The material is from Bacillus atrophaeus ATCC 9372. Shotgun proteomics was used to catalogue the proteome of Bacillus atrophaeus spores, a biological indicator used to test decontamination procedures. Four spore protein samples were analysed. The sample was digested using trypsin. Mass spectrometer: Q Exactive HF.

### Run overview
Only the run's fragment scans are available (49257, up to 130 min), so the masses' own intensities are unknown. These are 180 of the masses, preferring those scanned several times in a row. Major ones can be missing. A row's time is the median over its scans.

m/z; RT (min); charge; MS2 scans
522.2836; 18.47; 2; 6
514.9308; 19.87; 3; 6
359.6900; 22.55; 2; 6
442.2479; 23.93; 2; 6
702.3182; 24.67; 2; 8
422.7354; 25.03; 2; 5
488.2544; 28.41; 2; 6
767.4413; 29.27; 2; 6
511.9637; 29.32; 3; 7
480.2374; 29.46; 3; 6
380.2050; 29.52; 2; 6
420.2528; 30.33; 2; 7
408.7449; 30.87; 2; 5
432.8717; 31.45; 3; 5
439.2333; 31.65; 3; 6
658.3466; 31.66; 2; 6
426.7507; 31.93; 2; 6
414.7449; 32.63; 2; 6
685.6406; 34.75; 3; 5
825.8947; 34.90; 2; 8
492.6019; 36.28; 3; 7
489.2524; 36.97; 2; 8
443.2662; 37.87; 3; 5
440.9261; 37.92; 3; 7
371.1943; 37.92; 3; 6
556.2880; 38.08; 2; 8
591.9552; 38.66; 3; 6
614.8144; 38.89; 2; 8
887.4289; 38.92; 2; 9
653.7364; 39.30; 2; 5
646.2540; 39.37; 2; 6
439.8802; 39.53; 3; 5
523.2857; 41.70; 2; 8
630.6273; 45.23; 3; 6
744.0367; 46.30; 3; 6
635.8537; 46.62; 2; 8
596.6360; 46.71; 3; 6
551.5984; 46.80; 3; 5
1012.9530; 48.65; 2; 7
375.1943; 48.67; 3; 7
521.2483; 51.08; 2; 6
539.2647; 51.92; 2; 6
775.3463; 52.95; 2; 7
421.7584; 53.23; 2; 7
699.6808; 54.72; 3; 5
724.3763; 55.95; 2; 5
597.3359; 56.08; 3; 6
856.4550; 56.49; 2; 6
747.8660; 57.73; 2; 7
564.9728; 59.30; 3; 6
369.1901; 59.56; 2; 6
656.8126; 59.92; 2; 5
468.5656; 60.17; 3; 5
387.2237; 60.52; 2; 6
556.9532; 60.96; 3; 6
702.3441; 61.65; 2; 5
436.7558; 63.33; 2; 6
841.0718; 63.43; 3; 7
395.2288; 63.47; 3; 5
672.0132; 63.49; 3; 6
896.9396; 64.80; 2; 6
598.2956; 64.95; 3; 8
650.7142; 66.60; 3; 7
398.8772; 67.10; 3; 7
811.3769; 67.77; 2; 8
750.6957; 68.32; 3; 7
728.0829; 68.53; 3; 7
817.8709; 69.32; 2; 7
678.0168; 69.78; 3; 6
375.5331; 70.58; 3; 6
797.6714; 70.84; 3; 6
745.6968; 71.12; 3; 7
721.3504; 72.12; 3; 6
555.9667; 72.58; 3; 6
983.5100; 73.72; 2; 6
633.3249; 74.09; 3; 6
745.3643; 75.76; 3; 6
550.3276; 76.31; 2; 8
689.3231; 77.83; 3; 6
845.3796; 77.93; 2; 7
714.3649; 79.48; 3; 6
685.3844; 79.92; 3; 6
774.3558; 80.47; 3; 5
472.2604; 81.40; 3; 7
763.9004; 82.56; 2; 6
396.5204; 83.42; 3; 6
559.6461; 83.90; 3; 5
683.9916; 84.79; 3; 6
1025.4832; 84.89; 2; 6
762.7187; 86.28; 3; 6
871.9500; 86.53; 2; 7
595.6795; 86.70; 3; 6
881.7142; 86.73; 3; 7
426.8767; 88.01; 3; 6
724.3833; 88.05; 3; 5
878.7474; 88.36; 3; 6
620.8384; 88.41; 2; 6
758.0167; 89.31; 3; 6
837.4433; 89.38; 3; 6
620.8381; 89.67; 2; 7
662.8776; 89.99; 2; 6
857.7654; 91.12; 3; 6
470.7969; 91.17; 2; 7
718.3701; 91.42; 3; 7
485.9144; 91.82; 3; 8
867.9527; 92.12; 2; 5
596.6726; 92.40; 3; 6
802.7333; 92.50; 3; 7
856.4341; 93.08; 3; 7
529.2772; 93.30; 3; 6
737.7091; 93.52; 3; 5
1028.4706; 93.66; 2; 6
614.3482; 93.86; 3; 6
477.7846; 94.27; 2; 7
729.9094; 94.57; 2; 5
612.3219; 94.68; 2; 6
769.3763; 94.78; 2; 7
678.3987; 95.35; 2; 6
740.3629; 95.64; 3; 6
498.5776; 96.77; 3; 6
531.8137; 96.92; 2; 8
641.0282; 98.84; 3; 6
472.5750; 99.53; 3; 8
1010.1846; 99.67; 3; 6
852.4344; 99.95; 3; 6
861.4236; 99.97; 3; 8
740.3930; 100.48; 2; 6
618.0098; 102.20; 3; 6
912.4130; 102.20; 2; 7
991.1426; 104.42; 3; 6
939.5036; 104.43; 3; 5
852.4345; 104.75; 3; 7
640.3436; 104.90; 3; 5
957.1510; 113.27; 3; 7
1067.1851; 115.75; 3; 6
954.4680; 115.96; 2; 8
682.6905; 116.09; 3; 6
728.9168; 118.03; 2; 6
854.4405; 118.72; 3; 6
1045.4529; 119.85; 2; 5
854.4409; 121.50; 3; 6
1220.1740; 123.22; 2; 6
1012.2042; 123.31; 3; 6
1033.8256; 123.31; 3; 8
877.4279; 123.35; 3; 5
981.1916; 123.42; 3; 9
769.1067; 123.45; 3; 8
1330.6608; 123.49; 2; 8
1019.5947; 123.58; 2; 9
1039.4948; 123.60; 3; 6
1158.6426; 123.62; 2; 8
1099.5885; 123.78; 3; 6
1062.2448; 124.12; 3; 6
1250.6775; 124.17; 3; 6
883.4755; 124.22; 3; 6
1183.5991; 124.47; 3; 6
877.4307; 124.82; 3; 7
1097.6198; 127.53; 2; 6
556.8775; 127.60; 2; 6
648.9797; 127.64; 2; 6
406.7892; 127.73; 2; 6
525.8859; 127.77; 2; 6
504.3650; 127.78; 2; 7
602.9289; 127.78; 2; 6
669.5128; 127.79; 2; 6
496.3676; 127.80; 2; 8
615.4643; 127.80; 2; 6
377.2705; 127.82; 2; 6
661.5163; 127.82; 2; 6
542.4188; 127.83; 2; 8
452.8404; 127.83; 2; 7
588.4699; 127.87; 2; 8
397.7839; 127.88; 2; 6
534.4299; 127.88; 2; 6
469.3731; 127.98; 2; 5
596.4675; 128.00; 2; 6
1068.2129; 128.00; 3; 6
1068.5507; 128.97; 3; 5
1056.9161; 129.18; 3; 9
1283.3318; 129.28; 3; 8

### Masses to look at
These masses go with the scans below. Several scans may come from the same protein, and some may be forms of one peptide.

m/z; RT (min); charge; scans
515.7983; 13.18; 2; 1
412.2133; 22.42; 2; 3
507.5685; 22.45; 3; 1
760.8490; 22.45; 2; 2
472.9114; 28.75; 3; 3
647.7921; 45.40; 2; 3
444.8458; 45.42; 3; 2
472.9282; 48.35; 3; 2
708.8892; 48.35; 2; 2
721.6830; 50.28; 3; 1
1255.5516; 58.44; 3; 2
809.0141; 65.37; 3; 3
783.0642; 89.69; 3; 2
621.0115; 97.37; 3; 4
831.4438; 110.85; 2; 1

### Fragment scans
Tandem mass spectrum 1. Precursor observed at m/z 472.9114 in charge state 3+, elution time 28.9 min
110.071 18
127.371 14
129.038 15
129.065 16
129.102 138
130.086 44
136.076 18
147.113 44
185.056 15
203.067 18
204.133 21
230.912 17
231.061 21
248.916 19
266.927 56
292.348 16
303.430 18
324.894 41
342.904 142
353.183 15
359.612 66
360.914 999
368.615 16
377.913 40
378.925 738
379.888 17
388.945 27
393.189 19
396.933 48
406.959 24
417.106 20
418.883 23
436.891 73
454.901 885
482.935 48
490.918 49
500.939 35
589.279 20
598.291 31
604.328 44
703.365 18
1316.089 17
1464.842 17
Ions assigned: none made
Assignment: unknown

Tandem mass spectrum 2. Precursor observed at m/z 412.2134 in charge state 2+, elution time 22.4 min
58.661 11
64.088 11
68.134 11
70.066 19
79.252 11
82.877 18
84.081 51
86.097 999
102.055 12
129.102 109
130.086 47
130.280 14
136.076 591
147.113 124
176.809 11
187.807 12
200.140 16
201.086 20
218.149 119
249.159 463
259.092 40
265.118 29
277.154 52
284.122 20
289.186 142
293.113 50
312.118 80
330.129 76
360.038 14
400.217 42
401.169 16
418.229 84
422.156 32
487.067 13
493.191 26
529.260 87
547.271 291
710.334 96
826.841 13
Ions assigned: y1 at 147.113, y2 at 218.149, y3 at 289.186, y4 at 418.229, y5 at 547.271, y6 at 710.334, b2 at 277.154, y1-H2O at 129.102, y1-NH3 at 130.086, y2-H2O at 200.140, y4-H2O at 400.217, y5-H2O at 529.260, a2 at 249.159, EA internal at 201.086, EE internal at 259.092, YE-CO internal at 265.118, YE internal at 293.113, EEA-H2O internal at 312.118, EEA internal at 330.129, EEAA internal at 401.169, YEE internal at 422.156, YEEA internal at 493.191, immonium K-NH3 at 84.081, immonium L/I at 86.097, immonium E at 102.055, immonium Y at 136.076
Assignment: LYEEAAK [0.99]
From: Chaperone protein DnaK (dnaK, A0ABN3ZBE7)

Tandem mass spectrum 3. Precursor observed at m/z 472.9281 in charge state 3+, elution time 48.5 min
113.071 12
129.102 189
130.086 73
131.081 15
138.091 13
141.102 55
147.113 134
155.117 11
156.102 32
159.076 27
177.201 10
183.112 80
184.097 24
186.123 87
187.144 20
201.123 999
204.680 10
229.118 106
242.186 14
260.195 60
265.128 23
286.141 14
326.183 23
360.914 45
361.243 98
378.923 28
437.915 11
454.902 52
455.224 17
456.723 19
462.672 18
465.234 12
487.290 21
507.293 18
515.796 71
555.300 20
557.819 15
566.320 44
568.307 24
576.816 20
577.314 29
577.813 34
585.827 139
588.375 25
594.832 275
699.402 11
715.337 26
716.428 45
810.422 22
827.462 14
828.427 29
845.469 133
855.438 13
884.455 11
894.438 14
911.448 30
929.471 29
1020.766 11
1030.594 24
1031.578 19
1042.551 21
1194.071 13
Ions assigned: y1 at 147.113, y2 at 260.195, y3 at 361.243, y5 at 588.375, y6 at 716.428, y7 at 845.469, y8 2+ at 487.290, y9 at 1030.594, y9 2+ at 515.796, y10 2+ at 566.320, y11 2+ at 594.832, b2 at 229.118, b3 at 286.141, y1-H2O at 129.102, y1-NH3 at 130.086, y2-H2O at 242.186, y6-NH3 at 699.402, y7-H2O at 827.462, y11-H2O 2+ at 585.827, a2 at 201.123, GT-CO internal at 131.081, GT internal at 159.076, GK internal at 186.123
Assignment: DLGTGKEQNITIK [0.99]
From: Chaperone protein DnaK (dnaK, A0ABN3ZBE7)

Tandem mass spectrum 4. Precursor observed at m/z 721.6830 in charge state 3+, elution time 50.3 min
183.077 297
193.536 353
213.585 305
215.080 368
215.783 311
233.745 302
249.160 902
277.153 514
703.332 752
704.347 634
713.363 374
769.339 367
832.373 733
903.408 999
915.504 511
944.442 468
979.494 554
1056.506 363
Ions assigned: y8 at 703.332, y9 at 832.373, y10 at 903.408, b2 at 277.153, a2 at 249.160
Assignment: LYEEAAKQAQQAEGAGNAEGK [0.60]
From: Chaperone protein DnaK (dnaK, A0ABN3ZBE7), if the peptide is right

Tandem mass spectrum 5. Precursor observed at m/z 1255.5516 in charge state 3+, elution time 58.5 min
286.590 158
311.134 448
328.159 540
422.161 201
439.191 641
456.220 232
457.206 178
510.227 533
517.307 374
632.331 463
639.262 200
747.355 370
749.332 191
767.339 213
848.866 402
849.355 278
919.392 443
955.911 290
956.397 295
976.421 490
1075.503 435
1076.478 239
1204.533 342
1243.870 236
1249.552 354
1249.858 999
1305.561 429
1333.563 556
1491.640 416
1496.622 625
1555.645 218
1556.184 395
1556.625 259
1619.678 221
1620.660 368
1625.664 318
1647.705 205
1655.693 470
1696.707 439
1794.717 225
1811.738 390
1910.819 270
Ions assigned: y4 at 517.307, y5 at 632.331, y6 at 747.355, y8 at 976.421, y9 at 1075.503, y10 at 1204.533, y11 at 1333.563, y12 at 1496.622, y13 at 1625.664, y14 at 1696.707, y14 2+ at 848.866, y15 at 1811.738, y16 at 1910.819, y16 2+ at 955.911, y23 2+ at 1305.561, y30 2+ at 1619.678, b3 at 328.159, b4 at 456.220, y15-NH3 at 1794.717, b3-NH3 at 311.134, b4-NH3 at 439.191, b5-NH3 at 510.227, b6-NH3 at 639.262, b8-NH3 at 767.339, b19-NH3 2+ at 919.392, p-H2O 3+ at 1249.552, p-NH3 3+ at 1249.858
Assignment: QAQQAEGAGNAEGKADDNVVDAEYEEVNDDDQNKK [0.90]
From: Chaperone protein DnaK (dnaK, A0ABN3ZBE7)

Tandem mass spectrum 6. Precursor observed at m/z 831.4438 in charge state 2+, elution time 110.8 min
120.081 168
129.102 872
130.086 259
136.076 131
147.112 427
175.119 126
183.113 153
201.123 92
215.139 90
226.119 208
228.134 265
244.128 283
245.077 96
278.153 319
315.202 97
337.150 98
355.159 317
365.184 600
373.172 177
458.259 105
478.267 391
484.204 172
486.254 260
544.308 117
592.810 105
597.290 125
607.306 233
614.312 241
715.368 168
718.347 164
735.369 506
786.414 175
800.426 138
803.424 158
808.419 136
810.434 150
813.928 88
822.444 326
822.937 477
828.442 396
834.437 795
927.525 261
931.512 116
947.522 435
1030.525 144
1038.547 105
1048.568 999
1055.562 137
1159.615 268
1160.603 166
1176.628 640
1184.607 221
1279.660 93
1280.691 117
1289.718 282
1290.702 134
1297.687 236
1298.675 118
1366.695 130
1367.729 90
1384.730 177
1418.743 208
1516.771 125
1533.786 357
Ions assigned: y1 at 147.112, y2 at 278.153, y3 at 365.184, y4 at 478.267, y5 at 607.306, y6 at 735.369, y7 at 834.437, y8 at 947.522, y9 at 1048.568, y10 at 1176.628, y11 at 1289.718, y12 at 1418.743, y13 at 1533.786, b2 at 244.128, b3 at 373.172, b4 at 486.254, b5 at 614.312, b6 at 715.368, b7 at 828.442, b9 at 1055.562, b10 at 1184.607, b10 2+ at 592.810, b11 at 1297.687, b12 at 1384.730, y1-H2O at 129.102, y1-NH3 at 130.086, y6-NH3 at 718.347, y10-NH3 at 1159.615, y13-NH3 at 1516.771, b2-H2O at 226.119, b3-H2O at 355.159, b5-NH3 at 597.290, b7-H2O at 810.434, b9-NH3 at 1038.547, a4 at 458.259, p-H2O 2+ at 822.444, p-NH3 2+ at 822.937, LS-H2O internal at 183.113, LS internal at 201.123, TI internal at 215.139, VQ internal at 228.134, DE internal at 245.077
Assignment: KDELQTIVQELSMK [0.99]
From: Chaperone protein DnaK (dnaK, A0ABN3ZBE7)

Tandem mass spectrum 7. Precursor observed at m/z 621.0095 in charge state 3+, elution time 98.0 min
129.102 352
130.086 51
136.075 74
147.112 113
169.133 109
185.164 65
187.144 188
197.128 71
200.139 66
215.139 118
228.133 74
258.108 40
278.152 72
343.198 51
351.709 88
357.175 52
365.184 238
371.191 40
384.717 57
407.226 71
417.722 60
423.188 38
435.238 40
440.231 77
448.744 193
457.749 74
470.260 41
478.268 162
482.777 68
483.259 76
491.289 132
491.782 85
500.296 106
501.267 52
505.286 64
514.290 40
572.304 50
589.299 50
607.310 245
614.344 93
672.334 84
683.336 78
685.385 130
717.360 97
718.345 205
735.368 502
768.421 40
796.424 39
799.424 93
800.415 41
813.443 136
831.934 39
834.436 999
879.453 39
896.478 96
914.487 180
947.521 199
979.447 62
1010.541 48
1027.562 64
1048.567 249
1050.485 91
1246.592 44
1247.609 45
Compared with scan 6, this peptide measures about 199.13 Da heavier. Recurring here: scan 6's y2, y3, y4, y5, y6, y7, y8 and y9. Shifted by that mass: that scan's b3 to 572.304 (b5 here), b4 to 685.385 (b6 here), b5 to 813.443 (b7 here), b6 to 914.487 (b8 here).
Ions assigned: y1 at 147.112, y2 at 278.152, y3 at 365.184, y4 at 478.268, y5 at 607.310, y6 at 735.368, y7 at 834.436, y7 2+ at 417.722, y8 at 947.521, y9 at 1048.567, b2 at 200.139, b5 at 572.304, b6 at 685.385, b6 2+ at 343.198, b7 at 813.443, b7 2+ at 407.226, b8 at 914.487, b8 2+ at 457.749, b9 2+ at 514.290, y1-H2O at 129.102, y1-NH3 at 130.086, y5-H2O at 589.299, y6-H2O at 717.360, y6-NH3 at 718.345, b7-NH3 at 796.424, b8-H2O at 896.478, b8-H2O 2+ at 448.744, b9-NH3 at 1010.541, b9-H2O 2+ at 505.286, VQ internal at 228.133, QE internal at 258.108, VQE internal at 357.175, ELQ internal at 371.191, IVQE internal at 470.260
Assignment: AKKDELQTIVQELSMK [0.99]
From: Chaperone protein DnaK (dnaK, A0ABN3ZBE7)
Probable co-eluting peptide: ITGQTIPVAGSYFNYTK [z=3] - b2 at 215.139, b5 at 501.267, y5 at 672.334, y8 at 979.447, y9 at 1050.485

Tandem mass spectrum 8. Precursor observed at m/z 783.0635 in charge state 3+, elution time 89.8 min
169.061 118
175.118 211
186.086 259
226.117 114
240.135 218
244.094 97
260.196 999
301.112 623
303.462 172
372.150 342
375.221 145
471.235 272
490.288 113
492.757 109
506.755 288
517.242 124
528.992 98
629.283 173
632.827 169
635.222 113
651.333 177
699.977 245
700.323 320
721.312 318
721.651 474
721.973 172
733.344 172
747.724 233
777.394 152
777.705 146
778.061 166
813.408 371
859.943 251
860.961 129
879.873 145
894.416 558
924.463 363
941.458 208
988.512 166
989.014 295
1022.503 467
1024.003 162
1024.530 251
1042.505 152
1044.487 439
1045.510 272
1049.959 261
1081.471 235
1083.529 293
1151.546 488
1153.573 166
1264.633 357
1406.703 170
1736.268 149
Ions assigned: y2 at 260.196, y3 at 375.221, y5 at 651.333, y7 at 894.416, y8 at 1022.503, y9 at 1151.546, y10 at 1264.633, y10 2+ at 632.827, y12 at 1406.703, y15 2+ at 859.943, y16 2+ at 924.463, y17 2+ at 988.512, b2 at 186.086, b3 at 301.112, b4 at 372.150, b6 at 629.283, b7 at 700.323, b8 at 813.408, b9 at 941.458, b9 2+ at 471.235, b10 2+ at 506.755, b11 at 1083.529, b19 2+ at 1044.487, b2-NH3 at 169.061, p-NH3 3+ at 777.394, y17 2+ 13C at 989.014
Assignment: ANDAKEALQAAIEKNEFEDIK [0.99]
From: Chaperone protein DnaK (dnaK, A0ABN3ZBE7)

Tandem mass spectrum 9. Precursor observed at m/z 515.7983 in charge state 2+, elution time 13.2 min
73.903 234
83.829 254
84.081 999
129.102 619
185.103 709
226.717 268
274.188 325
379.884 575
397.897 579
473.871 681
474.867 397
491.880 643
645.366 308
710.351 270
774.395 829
Ions assigned: y2 at 274.188, y5 at 645.366, y6 at 774.395, immonium K-NH3 at 84.081
Assignment: KKEEIEVR [0.90]
From: Chaperone protein DnaK (dnaK, A0ABN3ZBE7)

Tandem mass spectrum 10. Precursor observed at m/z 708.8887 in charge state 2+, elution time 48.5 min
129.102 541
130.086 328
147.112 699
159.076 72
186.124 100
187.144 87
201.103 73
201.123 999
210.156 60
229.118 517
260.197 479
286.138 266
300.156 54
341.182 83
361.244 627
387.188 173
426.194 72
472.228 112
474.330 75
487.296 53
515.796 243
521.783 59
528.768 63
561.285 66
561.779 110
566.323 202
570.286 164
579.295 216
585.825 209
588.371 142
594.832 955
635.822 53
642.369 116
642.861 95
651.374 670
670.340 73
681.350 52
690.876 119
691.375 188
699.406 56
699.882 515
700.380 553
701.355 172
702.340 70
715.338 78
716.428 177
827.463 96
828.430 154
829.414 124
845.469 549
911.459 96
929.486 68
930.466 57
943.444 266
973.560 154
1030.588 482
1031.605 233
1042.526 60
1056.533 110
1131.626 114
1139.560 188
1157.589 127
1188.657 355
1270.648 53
The same neutral mass as scan 3, at another charge and at about the same time. The peaks in common include that scan's y3, y5, y6, y7, y9, y9 2+, y10 2+ and y11 2+.
Ions assigned: y1 at 147.112, y2 at 260.197, y3 at 361.244, y4 at 474.330, y5 at 588.371, y6 at 716.428, y7 at 845.469, y8 at 973.560, y9 at 1030.588, y9 2+ at 515.796, y10 at 1131.626, y10 2+ at 566.323, y11 at 1188.657, y11 2+ at 594.832, y12 2+ at 651.374, b2 at 229.118, b3 at 286.138, b4 at 387.188, b7 at 701.355, b8 at 829.414, b9 at 943.444, b9 2+ at 472.228, b10 at 1056.533, b10 2+ at 528.768, b11 at 1157.589, b11 2+ at 579.295, b12 at 1270.648, y1-H2O at 129.102, y1-NH3 at 130.086, y6-NH3 at 699.406, y7-H2O at 827.463, y11-H2O 2+ at 585.825, y12-H2O 2+ at 642.369, y12-NH3 2+ at 642.861, b5-H2O at 426.194, b11-H2O at 1139.560, b11-H2O 2+ at 570.286, a2 at 201.123, p-H2O 2+ at 699.882, p-NH3 2+ at 700.380, GT internal at 159.076, GK internal at 186.124
Assignment: DLGTGKEQNITIK [0.99]
From: Chaperone protein DnaK (dnaK, A0ABN3ZBE7)

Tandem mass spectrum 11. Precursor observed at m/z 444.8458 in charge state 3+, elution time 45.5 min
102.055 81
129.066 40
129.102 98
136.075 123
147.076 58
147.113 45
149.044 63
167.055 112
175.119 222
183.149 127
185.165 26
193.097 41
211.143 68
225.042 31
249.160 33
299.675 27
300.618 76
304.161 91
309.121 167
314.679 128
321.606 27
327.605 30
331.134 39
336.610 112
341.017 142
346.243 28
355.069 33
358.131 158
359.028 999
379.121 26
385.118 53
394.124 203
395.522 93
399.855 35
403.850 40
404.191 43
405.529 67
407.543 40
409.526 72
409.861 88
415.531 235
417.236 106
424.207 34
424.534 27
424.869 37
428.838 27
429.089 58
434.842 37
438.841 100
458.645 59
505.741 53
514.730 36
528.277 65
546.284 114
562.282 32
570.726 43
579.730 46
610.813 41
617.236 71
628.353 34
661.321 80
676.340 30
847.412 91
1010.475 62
Ions assigned: y1 at 175.119, y2 at 304.161, y4 at 546.284, y5 at 661.321, y10 2+ at 579.730, y4-H2O at 528.277, y10-H2O 2+ at 570.726, a2 at 147.076, p-H2O 3+ at 438.841, immonium E at 102.055
Assignment: SSSGLSDDEIER + a calcium ion in place of two protons (+37.947 Da) (site open) [0.40]
From: Chaperone protein DnaK (dnaK, A0ABN3ZBE7), if the peptide is right

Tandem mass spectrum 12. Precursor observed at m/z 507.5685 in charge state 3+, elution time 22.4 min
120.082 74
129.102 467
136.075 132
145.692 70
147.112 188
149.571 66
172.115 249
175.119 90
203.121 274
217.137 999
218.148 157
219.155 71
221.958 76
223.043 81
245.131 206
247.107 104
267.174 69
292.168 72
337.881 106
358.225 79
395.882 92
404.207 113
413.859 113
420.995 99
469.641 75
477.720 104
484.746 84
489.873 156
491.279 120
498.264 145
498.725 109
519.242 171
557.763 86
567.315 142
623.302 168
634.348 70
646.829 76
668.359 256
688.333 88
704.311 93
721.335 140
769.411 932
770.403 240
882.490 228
Ions assigned: y1 at 147.112, y2 at 218.148, y4 at 404.207, y5 at 519.242, y7 at 704.311, b6 at 688.333, y1-H2O at 129.102, a2 at 203.121
Assignment: MVKEAEENADADAK [0.90]
From: Chaperone protein DnaK (dnaK, A0ABN3ZBE7)

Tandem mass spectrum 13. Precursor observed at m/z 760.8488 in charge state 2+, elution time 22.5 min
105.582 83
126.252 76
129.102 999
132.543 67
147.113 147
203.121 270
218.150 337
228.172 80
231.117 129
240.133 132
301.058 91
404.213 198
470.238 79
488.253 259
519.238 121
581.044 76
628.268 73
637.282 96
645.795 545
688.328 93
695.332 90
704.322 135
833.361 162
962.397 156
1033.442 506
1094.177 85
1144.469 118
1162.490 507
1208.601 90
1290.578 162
Same neutral mass as scan 12, in a different charge state and at about the same time. Recurring here: that scan's b6, y1, y2, y4, y5 and y7.
Ions assigned: y1 at 147.113, y2 at 218.150, y4 at 404.213, y5 at 519.238, y7 at 704.322, y8 at 833.361, y9 at 962.397, y10 at 1033.442, y11 at 1162.490, y12 at 1290.578, y12 2+ at 645.795, y13 2+ at 695.332, b2 at 231.117, b4 at 488.253, b6 at 688.328, y1-H2O at 129.102, y11-H2O at 1144.469, y12-NH3 2+ at 637.282, b4-H2O at 470.238, a2 at 203.121, VK internal at 228.172
Assignment: MVKEAEENADADAK [0.99]
From: Chaperone protein DnaK (dnaK, A0ABN3ZBE7)

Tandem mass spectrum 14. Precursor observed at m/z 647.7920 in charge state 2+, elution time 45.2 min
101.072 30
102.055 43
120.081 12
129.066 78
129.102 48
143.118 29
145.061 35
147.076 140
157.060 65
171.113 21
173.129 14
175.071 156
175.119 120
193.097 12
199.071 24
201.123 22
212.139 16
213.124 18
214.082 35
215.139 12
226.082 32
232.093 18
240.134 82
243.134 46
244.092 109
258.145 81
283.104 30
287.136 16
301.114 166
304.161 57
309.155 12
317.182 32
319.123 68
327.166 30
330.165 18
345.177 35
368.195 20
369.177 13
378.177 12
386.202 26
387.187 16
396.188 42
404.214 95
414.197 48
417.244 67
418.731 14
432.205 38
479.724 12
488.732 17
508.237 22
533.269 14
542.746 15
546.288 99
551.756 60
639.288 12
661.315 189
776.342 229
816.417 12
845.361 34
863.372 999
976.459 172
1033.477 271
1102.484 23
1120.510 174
Ions assigned: y1 at 175.119, y2 at 304.161, y3 at 417.244, y4 at 546.288, y5 at 661.315, y6 at 776.342, y7 at 863.372, y8 at 976.459, y8 2+ at 488.732, y9 at 1033.477, y10 at 1120.510, b2 at 175.071, b4 at 319.123, b5 at 432.205, y2-NH3 at 287.136, y7-H2O at 845.361, y8-H2O 2+ at 479.724, y9-H2O 2+ at 508.237, y10-H2O 2+ at 551.756, b2-H2O at 157.060, b3-H2O at 244.092, b4-H2O at 301.114, b5-H2O at 414.197, a2 at 147.076, a5 at 404.214, GL-CO internal at 143.118, SG internal at 145.061, GL internal at 171.113, LS-CO internal at 173.129, LS internal at 201.123, SSG-H2O internal at 214.082, EI-CO internal at 215.139, SSG internal at 232.093, SGL-H2O internal at 240.134, EI internal at 243.134, SGL internal at 258.145, SSGL internal at 345.177, immonium E at 102.055
Assignment: SSSGLSDDEIER [0.99]
From: Chaperone protein DnaK (dnaK, A0ABN3ZBE7)

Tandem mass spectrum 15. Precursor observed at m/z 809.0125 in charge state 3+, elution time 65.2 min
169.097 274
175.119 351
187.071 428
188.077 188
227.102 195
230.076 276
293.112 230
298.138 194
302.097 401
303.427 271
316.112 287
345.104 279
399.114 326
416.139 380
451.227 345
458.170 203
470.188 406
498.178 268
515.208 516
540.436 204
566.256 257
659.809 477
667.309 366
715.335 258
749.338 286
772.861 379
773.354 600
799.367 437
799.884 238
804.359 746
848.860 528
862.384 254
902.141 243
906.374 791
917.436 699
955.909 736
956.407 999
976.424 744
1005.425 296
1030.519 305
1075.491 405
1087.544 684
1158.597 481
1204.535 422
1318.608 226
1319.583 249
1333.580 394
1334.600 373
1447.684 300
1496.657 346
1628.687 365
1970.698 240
Compared with scan 5, the neutral mass is about 1339.62 Da lighter. The peaks in common include that scan's y8, y9, y10, y11, y14 2+ and y16 2+.
Ions assigned: y7 at 862.384, y8 at 976.424, y9 at 1075.491, y10 at 1204.535, y11 at 1333.580, y12 at 1496.657, y14 2+ at 848.860, y15 2+ at 906.374, y16 2+ at 955.909, b2 at 187.071, b3 at 302.097, b4 at 416.139, b5 at 515.208, b4-NH3 at 399.114, b5-NH3 at 498.178, DAE internal at 316.112, DDN internal at 345.104, y16 2+ 13C at 956.407
Assignment: ADDNVVDAEYEEVNDDDQNKK [0.99]
From: Chaperone protein DnaK (dnaK, A0ABN3ZBE7)
Probable co-eluting peptide: APEC[Carbamidomethyl]AGIIHTDFER [z=2] - b2 at 169.097, y1 at 175.119, b3 at 298.138, y3 at 451.227, b4 at 458.170, y4 at 566.256, y6 at 804.359, y7 at 917.436, y8 at 1030.519, y9 at 1087.544, y11 at 1318.608

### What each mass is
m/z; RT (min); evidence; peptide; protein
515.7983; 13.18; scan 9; KKEEIEVR; dnaK
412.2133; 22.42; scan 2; LYEEAAK; dnaK
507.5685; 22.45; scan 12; MVKEAEENADADAK; dnaK
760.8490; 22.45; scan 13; MVKEAEENADADAK; dnaK
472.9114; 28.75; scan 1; not assigned; -
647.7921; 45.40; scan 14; SSSGLSDDEIER; dnaK
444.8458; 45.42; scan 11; SSSGLSDDEIER plus a calcium ion in place of two protons (+37.947 Da), site not determined (only a guess); dnaK, if the peptide is right
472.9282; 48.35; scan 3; DLGTGKEQNITIK; dnaK
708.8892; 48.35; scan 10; DLGTGKEQNITIK; dnaK
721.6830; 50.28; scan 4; LYEEAAKQAQQAEGAGNAEGK (uncertain); dnaK, if the peptide is right
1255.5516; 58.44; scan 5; QAQQAEGAGNAEGKADDNVVDAEYEEVNDDDQNKK; dnaK
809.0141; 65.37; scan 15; ADDNVVDAEYEEVNDDDQNKK; dnaK
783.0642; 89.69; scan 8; ANDAKEALQAAIEKNEFEDIK; dnaK
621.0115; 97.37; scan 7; AKKDELQTIVQELSMK; dnaK
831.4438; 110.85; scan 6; KDELQTIVQELSMK; dnaK

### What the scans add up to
- Scans 2, 3, 5, 6, 7, 8, 9, 10, 12, 13, 14 and 15: 10 peptides of Chaperone protein DnaK (dnaK, A0ABN3ZBE7). These scans cover residues 460-506 and 535-613 of its 613 residues. Scans 4 and 11 may belong here too.